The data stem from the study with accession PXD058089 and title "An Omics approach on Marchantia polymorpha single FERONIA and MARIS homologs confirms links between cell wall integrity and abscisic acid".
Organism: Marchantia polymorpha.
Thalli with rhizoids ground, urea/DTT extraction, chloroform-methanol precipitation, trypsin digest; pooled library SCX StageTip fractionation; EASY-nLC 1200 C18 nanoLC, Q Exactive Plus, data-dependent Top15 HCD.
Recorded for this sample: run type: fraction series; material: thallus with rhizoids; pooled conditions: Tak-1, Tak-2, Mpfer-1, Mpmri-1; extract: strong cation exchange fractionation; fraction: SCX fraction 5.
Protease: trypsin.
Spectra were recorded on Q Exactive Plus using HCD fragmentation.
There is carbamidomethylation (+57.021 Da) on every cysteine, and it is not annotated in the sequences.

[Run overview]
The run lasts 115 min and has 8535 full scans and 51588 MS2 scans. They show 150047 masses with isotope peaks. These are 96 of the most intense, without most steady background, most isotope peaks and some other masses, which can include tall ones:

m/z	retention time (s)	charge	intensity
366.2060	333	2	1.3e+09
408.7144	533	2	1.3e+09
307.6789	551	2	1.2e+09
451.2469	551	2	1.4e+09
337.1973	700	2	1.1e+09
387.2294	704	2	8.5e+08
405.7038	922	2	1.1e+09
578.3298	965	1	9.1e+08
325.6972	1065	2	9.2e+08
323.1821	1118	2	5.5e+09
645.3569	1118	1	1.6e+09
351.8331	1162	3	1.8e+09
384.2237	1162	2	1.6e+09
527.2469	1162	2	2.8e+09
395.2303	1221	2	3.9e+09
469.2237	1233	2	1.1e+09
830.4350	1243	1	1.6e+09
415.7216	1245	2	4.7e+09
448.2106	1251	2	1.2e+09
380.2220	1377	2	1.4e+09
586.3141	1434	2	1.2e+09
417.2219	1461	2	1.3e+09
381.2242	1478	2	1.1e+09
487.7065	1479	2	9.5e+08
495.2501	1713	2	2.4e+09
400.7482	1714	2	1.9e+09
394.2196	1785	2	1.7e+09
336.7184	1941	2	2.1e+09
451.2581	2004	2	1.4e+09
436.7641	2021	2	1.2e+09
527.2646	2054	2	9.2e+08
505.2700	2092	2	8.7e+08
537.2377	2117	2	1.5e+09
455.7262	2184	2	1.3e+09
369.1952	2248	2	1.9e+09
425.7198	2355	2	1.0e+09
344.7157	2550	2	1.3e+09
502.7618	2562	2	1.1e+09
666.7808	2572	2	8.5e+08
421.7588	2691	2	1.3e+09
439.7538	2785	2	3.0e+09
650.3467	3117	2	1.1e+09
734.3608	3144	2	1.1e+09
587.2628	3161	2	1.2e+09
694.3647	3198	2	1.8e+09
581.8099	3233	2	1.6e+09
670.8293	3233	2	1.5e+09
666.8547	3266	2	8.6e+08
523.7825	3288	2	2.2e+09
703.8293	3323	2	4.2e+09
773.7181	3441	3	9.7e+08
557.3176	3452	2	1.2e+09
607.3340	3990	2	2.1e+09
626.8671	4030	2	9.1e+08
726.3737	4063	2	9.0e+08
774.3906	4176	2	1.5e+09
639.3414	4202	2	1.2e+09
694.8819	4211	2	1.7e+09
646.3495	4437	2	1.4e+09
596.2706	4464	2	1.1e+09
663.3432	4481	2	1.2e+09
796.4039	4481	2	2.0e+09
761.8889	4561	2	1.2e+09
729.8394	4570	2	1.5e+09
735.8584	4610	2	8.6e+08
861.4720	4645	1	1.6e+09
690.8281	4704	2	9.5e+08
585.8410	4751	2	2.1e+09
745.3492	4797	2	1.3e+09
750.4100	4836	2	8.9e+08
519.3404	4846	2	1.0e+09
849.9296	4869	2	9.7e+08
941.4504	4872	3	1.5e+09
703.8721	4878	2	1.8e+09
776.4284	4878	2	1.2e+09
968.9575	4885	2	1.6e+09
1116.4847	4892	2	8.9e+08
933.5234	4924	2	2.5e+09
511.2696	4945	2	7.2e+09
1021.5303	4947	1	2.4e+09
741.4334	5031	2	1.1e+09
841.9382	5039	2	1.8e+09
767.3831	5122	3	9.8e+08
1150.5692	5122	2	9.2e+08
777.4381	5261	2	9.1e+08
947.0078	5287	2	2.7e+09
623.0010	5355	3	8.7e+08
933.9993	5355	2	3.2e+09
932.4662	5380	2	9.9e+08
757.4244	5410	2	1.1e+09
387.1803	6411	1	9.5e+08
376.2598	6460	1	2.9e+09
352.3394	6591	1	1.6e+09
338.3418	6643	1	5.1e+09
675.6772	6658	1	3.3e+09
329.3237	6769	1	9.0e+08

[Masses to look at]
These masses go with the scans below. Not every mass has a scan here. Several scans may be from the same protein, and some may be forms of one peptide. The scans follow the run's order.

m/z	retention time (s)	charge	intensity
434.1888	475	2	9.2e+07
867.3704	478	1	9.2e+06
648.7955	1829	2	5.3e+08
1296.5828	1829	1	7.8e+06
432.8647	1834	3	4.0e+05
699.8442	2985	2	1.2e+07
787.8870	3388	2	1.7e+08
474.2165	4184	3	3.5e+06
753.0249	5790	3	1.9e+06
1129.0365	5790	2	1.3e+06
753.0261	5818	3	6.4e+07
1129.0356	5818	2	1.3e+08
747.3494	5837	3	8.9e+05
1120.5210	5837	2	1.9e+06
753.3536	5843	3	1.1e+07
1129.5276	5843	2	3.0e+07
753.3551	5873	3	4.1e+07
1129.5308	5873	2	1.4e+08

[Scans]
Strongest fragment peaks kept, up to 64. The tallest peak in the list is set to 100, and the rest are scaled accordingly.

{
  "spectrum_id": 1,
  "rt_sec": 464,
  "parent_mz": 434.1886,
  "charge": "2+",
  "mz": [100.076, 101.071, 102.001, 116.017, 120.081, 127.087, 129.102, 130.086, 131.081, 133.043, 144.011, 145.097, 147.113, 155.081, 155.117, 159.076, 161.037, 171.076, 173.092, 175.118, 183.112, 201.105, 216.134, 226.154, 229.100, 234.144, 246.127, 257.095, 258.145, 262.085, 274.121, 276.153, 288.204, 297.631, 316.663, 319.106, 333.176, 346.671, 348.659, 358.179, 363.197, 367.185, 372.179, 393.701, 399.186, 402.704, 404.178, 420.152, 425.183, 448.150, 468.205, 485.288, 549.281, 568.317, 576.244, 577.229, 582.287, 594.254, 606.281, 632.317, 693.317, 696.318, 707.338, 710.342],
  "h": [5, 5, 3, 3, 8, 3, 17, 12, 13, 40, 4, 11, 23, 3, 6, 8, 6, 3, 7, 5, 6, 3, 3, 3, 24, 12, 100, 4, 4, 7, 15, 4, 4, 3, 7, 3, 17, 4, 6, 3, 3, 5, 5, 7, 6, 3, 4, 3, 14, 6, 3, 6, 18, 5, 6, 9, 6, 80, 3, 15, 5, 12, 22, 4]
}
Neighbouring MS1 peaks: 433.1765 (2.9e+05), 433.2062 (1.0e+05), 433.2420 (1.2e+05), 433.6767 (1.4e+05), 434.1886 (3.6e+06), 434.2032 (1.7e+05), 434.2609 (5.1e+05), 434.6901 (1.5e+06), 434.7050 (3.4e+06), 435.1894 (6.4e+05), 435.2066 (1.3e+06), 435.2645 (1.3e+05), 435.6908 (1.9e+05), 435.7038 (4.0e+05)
Peak assignments:
147.113 → y1
276.153 → y2
333.176 → y3
594.254 → y5
297.631 → y5++
707.338 → y6
274.121 → b2
129.102 → y1-H2O
130.086 → y1-NH3
258.145 → y2-H2O
576.244 → y5-H2O
577.229 → y5-NH3
133.043 → a1
246.127 → a2
425.183 → parent-H2O++
131.081 → int(TG-CO)
159.076 → int(TG)
262.085 → int(CT)
319.106 → int(CTG)
448.150 → int(CTGE)
Ranked matches: {"CLCTGEK": "98%"}
Source protein: Peptidyl-prolyl cis-trans isomerase (AXG93_3932s1030, A0A176VHH1)

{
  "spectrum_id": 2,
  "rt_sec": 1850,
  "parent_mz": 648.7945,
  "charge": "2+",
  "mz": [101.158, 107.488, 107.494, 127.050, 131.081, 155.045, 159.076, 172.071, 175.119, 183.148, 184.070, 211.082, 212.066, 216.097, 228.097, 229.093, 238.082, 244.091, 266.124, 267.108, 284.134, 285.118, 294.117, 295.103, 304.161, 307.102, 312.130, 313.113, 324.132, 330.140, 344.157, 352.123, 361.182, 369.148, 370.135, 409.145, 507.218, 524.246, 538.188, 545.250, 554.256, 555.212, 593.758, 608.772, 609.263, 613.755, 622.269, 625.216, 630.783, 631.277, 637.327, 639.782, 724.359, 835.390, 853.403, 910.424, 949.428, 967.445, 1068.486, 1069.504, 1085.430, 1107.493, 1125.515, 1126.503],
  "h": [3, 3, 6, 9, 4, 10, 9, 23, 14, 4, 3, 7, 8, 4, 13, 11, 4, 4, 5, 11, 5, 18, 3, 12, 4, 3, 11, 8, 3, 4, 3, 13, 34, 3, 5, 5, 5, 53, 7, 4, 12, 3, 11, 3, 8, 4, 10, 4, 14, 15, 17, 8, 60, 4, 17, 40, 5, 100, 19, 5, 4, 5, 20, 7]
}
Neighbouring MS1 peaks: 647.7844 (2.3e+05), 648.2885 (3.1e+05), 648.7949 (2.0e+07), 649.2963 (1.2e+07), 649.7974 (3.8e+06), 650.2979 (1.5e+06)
Peak assignments:
175.119 → y1
304.161 → y2
361.182 → y3
524.246 → y4
637.327 → y5
724.359 → y6
853.403 → y7
910.424 → y8
967.445 → y9
1068.486 → y10
1125.515 → y11
172.071 → b2
229.093 → b3
330.140 → b4
344.157 → y3-NH3
507.218 → y4-NH3
835.390 → y7-H2O
949.428 → y9-H2O
554.256 → y11-H2O++
155.045 → b2-NH3
211.082 → b3-H2O
212.066 → b3-NH3
312.130 → b4-H2O
313.113 → b4-NH3
369.148 → b5-H2O
370.135 → b5-NH3
555.212 → b7-H2O
639.782 → parent-H2O++
131.081 → int(GT-CO)
159.076 → int(GT)
216.097 → int(GTG)
244.091 → int(GGE)
Ranked matches: {"GNGTGGESIYGER": "99%"}
Source protein: Peptidyl-prolyl cis-trans isomerase (AXG93_3932s1030, A0A176VHH1)

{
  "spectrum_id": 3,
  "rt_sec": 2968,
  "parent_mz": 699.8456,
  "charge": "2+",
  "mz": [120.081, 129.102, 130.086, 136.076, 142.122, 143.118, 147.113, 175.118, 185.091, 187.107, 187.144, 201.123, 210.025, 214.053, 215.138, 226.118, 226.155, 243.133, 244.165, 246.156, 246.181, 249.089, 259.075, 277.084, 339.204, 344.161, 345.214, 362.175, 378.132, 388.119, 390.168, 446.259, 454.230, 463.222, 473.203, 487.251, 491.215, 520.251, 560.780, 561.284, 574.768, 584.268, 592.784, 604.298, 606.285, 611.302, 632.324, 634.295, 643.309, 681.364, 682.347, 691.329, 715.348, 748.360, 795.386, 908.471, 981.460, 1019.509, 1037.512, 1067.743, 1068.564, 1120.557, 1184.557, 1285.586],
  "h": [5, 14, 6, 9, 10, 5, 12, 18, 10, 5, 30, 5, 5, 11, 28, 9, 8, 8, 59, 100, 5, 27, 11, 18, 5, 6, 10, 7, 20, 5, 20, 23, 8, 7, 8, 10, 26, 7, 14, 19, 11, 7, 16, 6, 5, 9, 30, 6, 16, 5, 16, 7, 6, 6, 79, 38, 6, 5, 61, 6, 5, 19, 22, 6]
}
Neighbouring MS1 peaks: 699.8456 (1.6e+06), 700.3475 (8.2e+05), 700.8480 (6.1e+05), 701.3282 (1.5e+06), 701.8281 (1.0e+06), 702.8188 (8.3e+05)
Peak assignments:
147.113 → y1
244.165 → y2
345.214 → y3
446.259 → y4
561.284 → y5
632.324 → y6
795.386 → y7
908.471 → y8
1037.512 → y9
1184.557 → y10
592.784 → y10++
1285.586 → y11
643.309 → y11++
215.138 → b2
362.175 → b3
491.215 → b4
604.298 → b5
129.102 → y1-H2O
130.086 → y1-NH3
226.155 → y2-H2O
1019.509 → y9-H2O
1120.557 → y10-CH4SO
560.780 → y10-CH4SO++
584.268 → y10-NH3++
611.302 → y11-CH4SO++
634.295 → y11-H2O++
344.161 → b3-H2O
473.203 → b4-H2O
187.144 → a2
463.222 → a4
691.329 → parent-NH3++
243.133 → int(EL)
249.089 → int(TM(ox))
259.075 → int(M(ox)E-H2O)
277.084 → int(M(ox)E)
378.132 → int(TM(ox)E)
390.168 → int(M(ox)EL)
136.076 → Y immonium
Ranked matches: {"ITM(ox)ELYADTTPK": "99%"}
Source protein: Peptidyl-prolyl cis-trans isomerase (AXG93_3932s1030, A0A176VHH1)

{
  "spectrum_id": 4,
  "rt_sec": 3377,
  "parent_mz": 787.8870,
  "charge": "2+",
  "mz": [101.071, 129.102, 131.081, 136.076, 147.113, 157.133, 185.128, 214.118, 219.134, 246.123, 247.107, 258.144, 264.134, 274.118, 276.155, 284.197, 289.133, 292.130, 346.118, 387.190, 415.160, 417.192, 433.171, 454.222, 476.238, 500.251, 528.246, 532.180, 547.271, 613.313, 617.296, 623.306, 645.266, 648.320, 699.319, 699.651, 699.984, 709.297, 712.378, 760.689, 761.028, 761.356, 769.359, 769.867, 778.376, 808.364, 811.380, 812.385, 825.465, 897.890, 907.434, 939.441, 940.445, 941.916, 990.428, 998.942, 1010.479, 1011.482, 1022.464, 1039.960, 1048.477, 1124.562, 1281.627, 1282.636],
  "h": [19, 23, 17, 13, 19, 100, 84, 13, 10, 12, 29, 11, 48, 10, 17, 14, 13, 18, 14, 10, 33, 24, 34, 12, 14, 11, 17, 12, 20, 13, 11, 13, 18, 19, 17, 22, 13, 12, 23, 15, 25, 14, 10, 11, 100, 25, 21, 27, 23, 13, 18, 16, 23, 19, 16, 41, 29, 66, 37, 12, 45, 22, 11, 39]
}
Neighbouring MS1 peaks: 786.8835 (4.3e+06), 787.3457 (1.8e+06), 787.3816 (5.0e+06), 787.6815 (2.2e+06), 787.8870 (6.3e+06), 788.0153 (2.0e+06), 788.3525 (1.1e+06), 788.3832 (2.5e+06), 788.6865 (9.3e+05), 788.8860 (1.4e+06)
Peak assignments:
219.134 → y2
289.133 → b2
417.192 → b3
613.313 → b5
712.378 → b6
825.465 → b7
387.190 → y4-NH3
101.071 → Q immonium
Ranked matches: {"CKQPVVIADCGQLS": "85%"}
Source protein: Peptidyl-prolyl cis-trans isomerase (AXG93_3932s1030, A0A176VHH1)

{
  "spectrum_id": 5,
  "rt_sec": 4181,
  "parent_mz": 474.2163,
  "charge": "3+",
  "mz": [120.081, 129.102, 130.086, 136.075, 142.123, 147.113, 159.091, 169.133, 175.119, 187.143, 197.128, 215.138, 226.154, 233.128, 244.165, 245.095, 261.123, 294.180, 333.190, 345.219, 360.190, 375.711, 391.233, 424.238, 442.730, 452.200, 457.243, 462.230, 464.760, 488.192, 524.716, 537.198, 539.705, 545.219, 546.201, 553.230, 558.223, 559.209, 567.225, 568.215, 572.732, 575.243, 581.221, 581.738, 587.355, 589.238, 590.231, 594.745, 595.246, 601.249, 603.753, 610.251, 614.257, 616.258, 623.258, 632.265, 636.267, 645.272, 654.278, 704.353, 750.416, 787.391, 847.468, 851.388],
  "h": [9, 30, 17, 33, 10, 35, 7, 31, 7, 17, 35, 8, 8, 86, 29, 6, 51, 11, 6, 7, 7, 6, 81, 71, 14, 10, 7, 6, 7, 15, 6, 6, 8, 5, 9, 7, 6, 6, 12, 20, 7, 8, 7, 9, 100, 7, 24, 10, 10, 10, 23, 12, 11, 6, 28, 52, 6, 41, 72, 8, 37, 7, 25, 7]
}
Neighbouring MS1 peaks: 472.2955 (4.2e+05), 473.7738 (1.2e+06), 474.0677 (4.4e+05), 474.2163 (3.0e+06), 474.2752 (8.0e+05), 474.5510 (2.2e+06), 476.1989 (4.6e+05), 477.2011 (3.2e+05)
Peak assignments:
147.113 → y1
244.165 → y2
603.753 → y10++
654.278 → y11++
215.138 → b2
129.102 → y1-H2O
130.086 → y1-NH3
226.154 → y2-H2O
581.221 → y5-H2O
594.745 → y10-H2O++
595.246 → y10-NH3++
645.272 → y11-H2O++
197.128 → b2-H2O
187.143 → a2
136.075 → Y immonium
Ranked matches: {"ITMELYADTTPK, carrying a calcium ion in place of two protons (+37.947 Da) at an undetermined site": "40%"}
Source protein: Peptidyl-prolyl cis-trans isomerase (AXG93_3932s1030, A0A176VHH1), if the peptide is right

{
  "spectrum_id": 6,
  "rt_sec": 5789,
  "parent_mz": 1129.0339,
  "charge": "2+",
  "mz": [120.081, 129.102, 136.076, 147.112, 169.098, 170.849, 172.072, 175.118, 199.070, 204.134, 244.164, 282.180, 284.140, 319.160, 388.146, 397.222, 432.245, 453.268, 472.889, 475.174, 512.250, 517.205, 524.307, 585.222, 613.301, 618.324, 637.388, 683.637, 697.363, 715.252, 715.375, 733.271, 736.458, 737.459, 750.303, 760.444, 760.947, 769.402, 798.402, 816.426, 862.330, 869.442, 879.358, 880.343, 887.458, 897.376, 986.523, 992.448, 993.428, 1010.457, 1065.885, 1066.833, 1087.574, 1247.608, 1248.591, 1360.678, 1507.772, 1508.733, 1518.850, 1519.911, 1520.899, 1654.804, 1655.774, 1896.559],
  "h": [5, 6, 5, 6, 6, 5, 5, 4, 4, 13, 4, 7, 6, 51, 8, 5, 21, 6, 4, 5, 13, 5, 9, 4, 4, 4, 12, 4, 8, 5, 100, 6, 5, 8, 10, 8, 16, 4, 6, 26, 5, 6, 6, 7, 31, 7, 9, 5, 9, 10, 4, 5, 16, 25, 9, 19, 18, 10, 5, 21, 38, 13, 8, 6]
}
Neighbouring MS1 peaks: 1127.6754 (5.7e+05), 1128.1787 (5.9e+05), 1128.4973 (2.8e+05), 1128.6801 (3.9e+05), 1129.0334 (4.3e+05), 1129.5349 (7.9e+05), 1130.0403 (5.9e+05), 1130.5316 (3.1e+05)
Peak assignments:
147.112 → y1
204.134 → y2
319.160 → y3
432.245 → y4
618.324 → y5
715.375 → y6
816.426 → y7
887.458 → y8
986.523 → y9
1087.574 → y10
1247.608 → y11
1360.678 → y12
1507.772 → y13
1654.804 → y14
388.146 → b4
475.174 → b5
750.303 → b7
897.376 → b8
1010.457 → b9
129.102 → y1-H2O
697.363 → y6-H2O
798.402 → y7-H2O
869.442 → y8-H2O
199.070 → b2-H2O
585.222 → b6-H2O
733.271 → b7-NH3
879.358 → b8-H2O
880.343 → b8-NH3
992.448 → b9-H2O
993.428 → b9-NH3
172.072 → int(NG)
284.140 → int(PW)
397.222 → int(PWL)
512.250 → int(PWLD)
120.081 → F immonium
Ranked matches: {"DTNGSQFFLCTVATPWLDGK": "99%"}
Source protein: Peptidyl-prolyl cis-trans isomerase (AXG93_3932s1030, A0A176VHH1)
Looks chimeric with: APLIEIVPPVNAPSPTILALTK [z=2] - b2 169.098, b3 282.180, b5 524.307, b6 637.388, b7 736.458

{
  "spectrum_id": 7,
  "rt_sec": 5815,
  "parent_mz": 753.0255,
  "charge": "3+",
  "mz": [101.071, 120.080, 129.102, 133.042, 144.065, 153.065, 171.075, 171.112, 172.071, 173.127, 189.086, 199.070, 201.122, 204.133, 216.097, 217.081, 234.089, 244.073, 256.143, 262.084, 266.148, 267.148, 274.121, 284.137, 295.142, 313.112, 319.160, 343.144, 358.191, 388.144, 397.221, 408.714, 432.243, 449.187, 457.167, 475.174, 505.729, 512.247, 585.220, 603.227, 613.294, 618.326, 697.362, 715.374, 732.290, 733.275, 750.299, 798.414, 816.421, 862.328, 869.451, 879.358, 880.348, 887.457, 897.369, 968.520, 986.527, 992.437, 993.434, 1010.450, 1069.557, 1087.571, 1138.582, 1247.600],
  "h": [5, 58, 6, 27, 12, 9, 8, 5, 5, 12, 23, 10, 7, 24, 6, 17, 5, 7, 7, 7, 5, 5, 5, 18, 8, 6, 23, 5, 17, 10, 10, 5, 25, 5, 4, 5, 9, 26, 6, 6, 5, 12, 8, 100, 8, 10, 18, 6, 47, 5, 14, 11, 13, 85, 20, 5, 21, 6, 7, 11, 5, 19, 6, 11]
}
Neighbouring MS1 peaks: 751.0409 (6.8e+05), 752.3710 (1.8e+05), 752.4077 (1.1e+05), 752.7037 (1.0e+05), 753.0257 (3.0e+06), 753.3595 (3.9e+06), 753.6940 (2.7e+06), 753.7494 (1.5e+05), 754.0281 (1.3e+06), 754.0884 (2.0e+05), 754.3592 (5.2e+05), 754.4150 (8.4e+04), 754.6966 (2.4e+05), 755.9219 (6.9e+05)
The same neutral mass as scan 6, in a different charge state and at about the same time. The peaks in common include that scan's y4, y5, y6, y7, y8, y9, y10 and y11.
Peak assignments:
204.133 → y2
319.160 → y3
432.243 → y4
618.326 → y5
715.374 → y6
358.191 → y6++
816.421 → y7
408.714 → y7++
887.457 → y8
986.527 → y9
1087.571 → y10
1247.600 → y11
217.081 → b2
388.144 → b4
475.174 → b5
750.299 → b7
897.369 → b8
1010.450 → b9
129.102 → y1-H2O
697.362 → y6-H2O
798.414 → y7-H2O
869.451 → y8-H2O
968.520 → y9-H2O
1069.557 → y10-H2O
199.070 → b2-H2O
313.112 → b3-H2O
457.167 → b5-H2O
585.220 → b6-H2O
732.290 → b7-H2O
733.275 → b7-NH3
879.358 → b8-H2O
880.348 → b8-NH3
992.437 → b9-H2O
993.434 → b9-NH3
189.086 → a2
171.112 → int(VA)
172.071 → int(NG)
173.127 → int(TV-CO)
201.122 → int(TV)
216.097 → int(TN)
234.089 → int(CT-CO)
244.073 → int(CT-H2O)
256.143 → int(PW-CO)
262.084 → int(CT)
267.148 → int(FF-CO)
274.121 → int(LC)
284.137 → int(PW)
295.142 → int(FF)
397.221 → int(PWL)
512.247 → int(PWLD)
101.071 → Q immonium
120.080 → F immonium
133.042 → C(cam) immonium
Ranked matches: {"DTNGSQFFLCTVATPWLDGK": "99%"}
Source protein: Peptidyl-prolyl cis-trans isomerase (AXG93_3932s1030, A0A176VHH1)

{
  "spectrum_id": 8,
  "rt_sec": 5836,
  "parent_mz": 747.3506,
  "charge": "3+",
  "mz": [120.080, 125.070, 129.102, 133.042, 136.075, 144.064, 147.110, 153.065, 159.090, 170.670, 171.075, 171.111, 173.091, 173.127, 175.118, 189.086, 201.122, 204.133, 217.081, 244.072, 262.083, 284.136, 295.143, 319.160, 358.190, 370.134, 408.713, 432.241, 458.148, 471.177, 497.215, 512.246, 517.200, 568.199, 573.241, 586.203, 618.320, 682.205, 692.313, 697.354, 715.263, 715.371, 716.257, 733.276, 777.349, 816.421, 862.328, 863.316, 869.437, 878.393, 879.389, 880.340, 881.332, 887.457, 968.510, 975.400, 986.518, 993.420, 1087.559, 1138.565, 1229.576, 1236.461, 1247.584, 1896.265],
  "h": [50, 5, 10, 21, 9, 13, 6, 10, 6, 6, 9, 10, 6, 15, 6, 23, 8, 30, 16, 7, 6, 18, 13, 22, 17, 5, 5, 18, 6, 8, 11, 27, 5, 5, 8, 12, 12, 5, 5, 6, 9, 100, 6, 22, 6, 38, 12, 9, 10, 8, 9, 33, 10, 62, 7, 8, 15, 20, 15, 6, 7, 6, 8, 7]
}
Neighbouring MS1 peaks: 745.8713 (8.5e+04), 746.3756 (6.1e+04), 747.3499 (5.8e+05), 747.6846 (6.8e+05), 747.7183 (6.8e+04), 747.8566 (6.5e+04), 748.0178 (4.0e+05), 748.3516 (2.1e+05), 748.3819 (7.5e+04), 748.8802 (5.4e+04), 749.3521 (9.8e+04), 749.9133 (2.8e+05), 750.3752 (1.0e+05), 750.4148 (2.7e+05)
Compared with scan 6, this peptide measures about 17.02 Da lighter. Shared peaks include scan 6's y4, y5, y6, y7, y8, y9, y10 and y11. Moved by the same mass: that scan's b5 to 458.148, b7 to 733.276, b8 to 880.340, b9 to 993.420.
Peak assignments:
147.110 → y1
204.133 → y2
319.160 → y3
432.241 → y4
618.320 → y5
715.371 → y6
358.190 → y6++
816.421 → y7
408.713 → y7++
887.457 → y8
986.518 → y9
1087.559 → y10
1247.584 → y11
217.081 → b2
458.148 → b5
586.203 → b6
733.276 → b7
880.340 → b8
993.420 → b9
129.102 → y1-H2O
697.354 → y6-H2O
869.437 → y8-H2O
968.510 → y9-H2O
1229.576 → y11-H2O
568.199 → b6-H2O
715.263 → b7-H2O
716.257 → b7-NH3
862.328 → b8-H2O
863.316 → b8-NH3
975.400 → b9-H2O
189.086 → a2
171.111 → int(VA)
173.091 → int(AT)
173.127 → int(TV-CO)
201.122 → int(TV)
244.072 → int(CT-H2O)
262.083 → int(CT)
284.136 → int(PW)
295.143 → int(FF)
370.134 → int(N(-nh3)GSQ)
512.246 → int(PWLD)
120.080 → F immonium
133.042 → C(cam) immonium
159.090 → W immonium
Ranked matches: {"DTN(-nh3)GSQFFLCTVATPWLDGK": "55%", "DTNGSQ(-nh3)FFLCTVATPWLDGK": "15%"}
Positional isomers that this scan does not fully resolve.
Source protein: Peptidyl-prolyl cis-trans isomerase (AXG93_3932s1030, A0A176VHH1), if the peptide is right

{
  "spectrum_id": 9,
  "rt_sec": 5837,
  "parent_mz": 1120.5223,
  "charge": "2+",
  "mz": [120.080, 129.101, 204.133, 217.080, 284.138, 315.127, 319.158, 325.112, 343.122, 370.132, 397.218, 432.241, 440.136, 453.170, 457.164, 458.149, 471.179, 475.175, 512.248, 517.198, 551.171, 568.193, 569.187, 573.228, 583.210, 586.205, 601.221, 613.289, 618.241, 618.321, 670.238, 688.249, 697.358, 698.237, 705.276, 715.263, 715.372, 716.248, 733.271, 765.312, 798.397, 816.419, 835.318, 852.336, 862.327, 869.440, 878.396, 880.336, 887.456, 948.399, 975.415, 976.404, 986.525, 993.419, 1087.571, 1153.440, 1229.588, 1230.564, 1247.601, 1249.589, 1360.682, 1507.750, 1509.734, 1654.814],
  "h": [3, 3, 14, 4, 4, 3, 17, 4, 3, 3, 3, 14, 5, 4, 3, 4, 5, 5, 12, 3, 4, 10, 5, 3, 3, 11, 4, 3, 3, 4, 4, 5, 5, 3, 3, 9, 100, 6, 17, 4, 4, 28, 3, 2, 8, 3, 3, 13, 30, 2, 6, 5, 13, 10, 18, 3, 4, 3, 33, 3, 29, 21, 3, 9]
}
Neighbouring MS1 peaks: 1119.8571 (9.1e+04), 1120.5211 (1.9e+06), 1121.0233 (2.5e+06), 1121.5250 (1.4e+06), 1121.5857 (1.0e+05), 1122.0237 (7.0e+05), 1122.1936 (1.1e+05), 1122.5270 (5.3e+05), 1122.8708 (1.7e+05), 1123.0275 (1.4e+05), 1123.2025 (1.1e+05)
Against scan 6, the neutral mass is about 17.02 Da lighter. Recurring here: that scan's y7, y8, y9, y10, y11, y12, y13 and y14. Moved by the same mass: scan 6's b7 to 733.271, b8 to 880.336, b9 to 993.419.
Peak assignments:
204.133 → y2
319.158 → y3
432.241 → y4
618.321 → y5
715.372 → y6
816.419 → y7
887.456 → y8
986.525 → y9
1087.571 → y10
1247.601 → y11
1360.682 → y12
1507.750 → y13
1654.814 → y14
217.080 → b2
475.175 → b5
586.205 → b6
733.271 → b7
880.336 → b8
993.419 → b9
129.101 → y1-H2O
697.358 → y6-H2O
869.440 → y8-H2O
1229.588 → y11-H2O
1230.564 → y11-NH3
370.132 → b4-H2O
457.164 → b5-H2O
458.149 → b5-NH3
568.193 → b6-H2O
715.263 → b7-H2O
716.248 → b7-NH3
862.327 → b8-H2O
975.415 → b9-H2O
976.404 → b9-NH3
705.276 → a7
284.138 → int(PW)
397.218 → int(PWL)
512.248 → int(PWLD)
120.080 → F immonium
Ranked matches: {"DTNGSQ(-nh3)FFLCTVATPWLDGK": "70%"}
Source protein: Peptidyl-prolyl cis-trans isomerase (AXG93_3932s1030, A0A176VHH1), if the peptide is right

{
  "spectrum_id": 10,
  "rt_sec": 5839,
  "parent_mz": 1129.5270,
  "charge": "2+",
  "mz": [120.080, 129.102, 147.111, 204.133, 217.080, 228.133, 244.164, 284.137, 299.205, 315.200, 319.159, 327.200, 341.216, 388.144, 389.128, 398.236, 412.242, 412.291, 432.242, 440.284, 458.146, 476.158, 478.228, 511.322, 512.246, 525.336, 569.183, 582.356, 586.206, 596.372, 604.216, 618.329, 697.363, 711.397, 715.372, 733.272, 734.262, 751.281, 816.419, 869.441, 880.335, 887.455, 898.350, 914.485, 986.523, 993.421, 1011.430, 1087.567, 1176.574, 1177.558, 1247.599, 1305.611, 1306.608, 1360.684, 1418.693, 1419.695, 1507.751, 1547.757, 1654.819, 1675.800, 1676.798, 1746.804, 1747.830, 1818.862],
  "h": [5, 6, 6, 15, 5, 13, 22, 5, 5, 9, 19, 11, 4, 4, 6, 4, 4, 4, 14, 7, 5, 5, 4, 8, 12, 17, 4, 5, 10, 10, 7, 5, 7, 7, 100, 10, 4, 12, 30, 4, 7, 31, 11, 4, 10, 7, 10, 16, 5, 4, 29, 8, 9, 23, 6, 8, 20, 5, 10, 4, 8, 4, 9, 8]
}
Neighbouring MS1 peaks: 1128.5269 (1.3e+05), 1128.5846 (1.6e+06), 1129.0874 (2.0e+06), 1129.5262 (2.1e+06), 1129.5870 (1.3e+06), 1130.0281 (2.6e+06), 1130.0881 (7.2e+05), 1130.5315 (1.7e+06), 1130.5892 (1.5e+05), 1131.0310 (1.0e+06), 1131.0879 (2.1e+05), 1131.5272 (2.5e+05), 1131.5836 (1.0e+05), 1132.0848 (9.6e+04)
Relative to scan 7, the neutral mass is about 0.98 Da heavier. Shared peaks include scan 7's y3, y4, y6, y7, y8, y9, y10 and y11. Moved by the same mass: that scan's b4 to 389.128, b5 to 476.158, b7 to 751.281, b8 to 898.350, b9 to 1011.430.
Peak assignments:
147.111 → y1
204.133 → y2
319.159 → y3
432.242 → y4
715.372 → y6
816.419 → y7
887.455 → y8
986.523 → y9
1087.567 → y10
1247.599 → y11
1360.684 → y12
1507.751 → y13
1654.819 → y14
217.080 → b2
389.128 → b4
476.158 → b5
604.216 → b6
751.281 → b7
898.350 → b8
1011.430 → b9
129.102 → y1-H2O
697.363 → y6-H2O
869.441 → y8-H2O
458.146 → b5-H2O
586.206 → b6-H2O
733.272 → b7-H2O
734.262 → b7-NH3
880.335 → b8-H2O
993.421 → b9-H2O
284.137 → int(PW)
388.144 → int(N(deam)GSQ)
512.246 → int(PWLD)
120.080 → F immonium
Ranked matches: {"DTN(deam)GSQFFLCTVATPWLDGK": "95%"}
Source protein: Peptidyl-prolyl cis-trans isomerase (AXG93_3932s1030, A0A176VHH1)

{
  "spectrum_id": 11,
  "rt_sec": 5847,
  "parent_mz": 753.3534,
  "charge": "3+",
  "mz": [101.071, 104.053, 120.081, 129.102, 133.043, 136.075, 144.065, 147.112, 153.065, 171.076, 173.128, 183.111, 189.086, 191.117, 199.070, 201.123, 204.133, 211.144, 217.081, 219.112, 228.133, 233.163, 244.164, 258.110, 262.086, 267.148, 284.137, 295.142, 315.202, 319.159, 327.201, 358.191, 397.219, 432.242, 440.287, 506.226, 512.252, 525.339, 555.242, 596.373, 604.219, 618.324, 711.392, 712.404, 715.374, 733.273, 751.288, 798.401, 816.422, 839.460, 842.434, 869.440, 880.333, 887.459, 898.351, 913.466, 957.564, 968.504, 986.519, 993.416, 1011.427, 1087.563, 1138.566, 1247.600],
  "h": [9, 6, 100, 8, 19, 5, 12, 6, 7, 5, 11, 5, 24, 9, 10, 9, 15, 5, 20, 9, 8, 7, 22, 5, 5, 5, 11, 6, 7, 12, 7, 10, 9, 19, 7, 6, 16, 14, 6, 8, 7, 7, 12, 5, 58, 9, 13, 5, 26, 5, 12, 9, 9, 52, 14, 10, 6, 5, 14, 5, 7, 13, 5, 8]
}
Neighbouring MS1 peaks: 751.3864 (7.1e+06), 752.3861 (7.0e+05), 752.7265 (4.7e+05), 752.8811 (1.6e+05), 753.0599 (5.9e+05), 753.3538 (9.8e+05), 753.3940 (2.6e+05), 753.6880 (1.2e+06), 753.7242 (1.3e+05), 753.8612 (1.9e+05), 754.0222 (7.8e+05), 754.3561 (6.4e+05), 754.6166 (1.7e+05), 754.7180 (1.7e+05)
The same neutral mass as scan 10, in a different charge state and at about the same time. The peaks in common include that scan's y3, y4, y6, y7, y8, y9, y10 and y11.
Peak assignments:
147.112 → y1
204.133 → y2
319.159 → y3
432.242 → y4
618.324 → y5
715.374 → y6
358.191 → y6++
816.422 → y7
887.459 → y8
986.519 → y9
1087.563 → y10
1247.600 → y11
217.081 → b2
604.219 → b6
751.288 → b7
898.351 → b8
1011.427 → b9
129.102 → y1-H2O
798.401 → y7-H2O
869.440 → y8-H2O
968.504 → y9-H2O
199.070 → b2-H2O
733.273 → b7-H2O
880.333 → b8-H2O
993.416 → b9-H2O
189.086 → a2
173.128 → int(TV-CO)
183.111 → int(TV-H2O)
201.123 → int(TV)
262.086 → int(CT)
267.148 → int(FF-CO)
284.137 → int(PW)
295.142 → int(FF)
397.219 → int(PWL)
101.071 → Q immonium
120.081 → F immonium
133.043 → C(cam) immonium
Ranked matches: {"DTN(deam)GSQFFLCTVATPWLDGK": "85%", "DTNGSQ(deam)FFLCTVATPWLDGK": "10%"}
Positional isomers that this scan does not fully resolve.
Source protein: Peptidyl-prolyl cis-trans isomerase (AXG93_3932s1030, A0A176VHH1)

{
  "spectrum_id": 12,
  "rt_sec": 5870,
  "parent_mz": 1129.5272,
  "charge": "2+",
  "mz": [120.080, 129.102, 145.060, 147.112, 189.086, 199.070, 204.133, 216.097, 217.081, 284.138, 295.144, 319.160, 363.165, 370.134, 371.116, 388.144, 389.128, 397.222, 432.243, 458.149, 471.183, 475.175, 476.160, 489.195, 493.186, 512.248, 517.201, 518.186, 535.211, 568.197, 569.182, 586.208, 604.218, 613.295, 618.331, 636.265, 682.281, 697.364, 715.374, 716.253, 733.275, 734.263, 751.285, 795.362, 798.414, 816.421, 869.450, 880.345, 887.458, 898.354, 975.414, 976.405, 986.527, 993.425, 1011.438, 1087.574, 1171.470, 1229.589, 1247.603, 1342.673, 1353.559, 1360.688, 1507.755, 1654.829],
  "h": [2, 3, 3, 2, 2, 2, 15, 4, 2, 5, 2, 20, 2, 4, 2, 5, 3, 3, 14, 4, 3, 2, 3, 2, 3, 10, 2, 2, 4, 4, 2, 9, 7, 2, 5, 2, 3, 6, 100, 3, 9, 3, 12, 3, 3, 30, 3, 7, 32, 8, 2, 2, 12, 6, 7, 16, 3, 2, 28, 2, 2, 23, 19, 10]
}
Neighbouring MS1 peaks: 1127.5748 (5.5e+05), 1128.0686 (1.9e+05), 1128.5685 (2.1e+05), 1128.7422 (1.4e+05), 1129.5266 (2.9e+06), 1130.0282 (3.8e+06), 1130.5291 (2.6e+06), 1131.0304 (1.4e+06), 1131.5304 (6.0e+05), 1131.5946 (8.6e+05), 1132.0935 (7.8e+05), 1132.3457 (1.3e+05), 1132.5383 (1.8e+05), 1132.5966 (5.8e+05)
Same precursor as scan 10. The peaks in common include scan 10's y7, y8, y9, y10, y11, y12, y13 and y14.
Peak assignments:
147.112 → y1
204.133 → y2
319.160 → y3
432.243 → y4
715.374 → y6
816.421 → y7
887.458 → y8
986.527 → y9
1087.574 → y10
1247.603 → y11
1360.688 → y12
1507.755 → y13
1654.829 → y14
217.081 → b2
389.128 → b4
476.160 → b5
604.218 → b6
751.285 → b7
898.354 → b8
1011.438 → b9
1171.470 → b10
129.102 → y1-H2O
697.364 → y6-H2O
798.414 → y7-H2O
869.450 → y8-H2O
1229.589 → y11-H2O
1342.673 → y12-H2O
199.070 → b2-H2O
371.116 → b4-H2O
458.149 → b5-H2O
586.208 → b6-H2O
733.275 → b7-H2O
734.263 → b7-NH3
880.345 → b8-H2O
993.425 → b9-H2O
189.086 → a2
145.060 → int(GS)
216.097 → int(SQ)
284.138 → int(PW)
295.144 → int(FF)
363.165 → int(SQF)
388.144 → int(N(deam)GSQ)
397.222 → int(PWL)
512.248 → int(PWLD)
120.080 → F immonium
Ranked matches: {"DTN(deam)GSQFFLCTVATPWLDGK": "85%"}
Source protein: Peptidyl-prolyl cis-trans isomerase (AXG93_3932s1030, A0A176VHH1)

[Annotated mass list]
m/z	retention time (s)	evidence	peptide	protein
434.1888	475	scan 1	CLCTGEK	Peptidyl-prolyl cis-trans isomerase (A0A176VHH1)
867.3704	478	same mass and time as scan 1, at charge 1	CLCTGEK	Peptidyl-prolyl cis-trans isomerase (A0A176VHH1)
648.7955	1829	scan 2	GNGTGGESIYGER	Peptidyl-prolyl cis-trans isomerase (A0A176VHH1)
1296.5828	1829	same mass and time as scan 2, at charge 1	GNGTGGESIYGER	Peptidyl-prolyl cis-trans isomerase (A0A176VHH1)
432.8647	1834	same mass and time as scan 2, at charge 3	GNGTGGESIYGER	Peptidyl-prolyl cis-trans isomerase (A0A176VHH1)
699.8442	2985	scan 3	ITM(ox)ELYADTTPK	Peptidyl-prolyl cis-trans isomerase (A0A176VHH1)
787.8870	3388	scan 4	CKQPVVIADCGQLS	Peptidyl-prolyl cis-trans isomerase (A0A176VHH1)
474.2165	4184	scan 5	ITMELYADTTPK + a calcium ion in place of two protons (+37.947 Da) (site open) (only a guess)	Peptidyl-prolyl cis-trans isomerase (A0A176VHH1), if the peptide is right
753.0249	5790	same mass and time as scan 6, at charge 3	DTNGSQFFLCTVATPWLDGK	Peptidyl-prolyl cis-trans isomerase (A0A176VHH1)
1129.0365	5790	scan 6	DTNGSQFFLCTVATPWLDGK	Peptidyl-prolyl cis-trans isomerase (A0A176VHH1)
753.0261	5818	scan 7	DTNGSQFFLCTVATPWLDGK	Peptidyl-prolyl cis-trans isomerase (A0A176VHH1)
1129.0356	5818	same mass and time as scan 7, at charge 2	DTNGSQFFLCTVATPWLDGK	Peptidyl-prolyl cis-trans isomerase (A0A176VHH1)
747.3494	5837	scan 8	DTN(-nh3)GSQFFLCTVATPWLDGK (uncertain)	Peptidyl-prolyl cis-trans isomerase (A0A176VHH1), if the peptide is right
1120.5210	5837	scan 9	DTNGSQ(-nh3)FFLCTVATPWLDGK (uncertain)	Peptidyl-prolyl cis-trans isomerase (A0A176VHH1), if the peptide is right
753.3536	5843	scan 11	DTN(deam)GSQFFLCTVATPWLDGK (site uncertain)	Peptidyl-prolyl cis-trans isomerase (A0A176VHH1)
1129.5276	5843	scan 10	DTN(deam)GSQFFLCTVATPWLDGK	Peptidyl-prolyl cis-trans isomerase (A0A176VHH1)
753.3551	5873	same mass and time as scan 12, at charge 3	DTN(deam)GSQFFLCTVATPWLDGK	Peptidyl-prolyl cis-trans isomerase (A0A176VHH1)
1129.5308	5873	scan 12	DTN(deam)GSQFFLCTVATPWLDGK	Peptidyl-prolyl cis-trans isomerase (A0A176VHH1)

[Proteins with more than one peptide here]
- Scans 1, 2, 3, 4, 6, 7, 10, 11 and 12: 5 peptides of Peptidyl-prolyl cis-trans isomerase (AXG93_3932s1030, A0A176VHH1). These scans cover residues 23-34, 41-47, 80-92, 116-135 and 162-175 of its 175 residues. Scans 5, 8 and 9 may belong here too.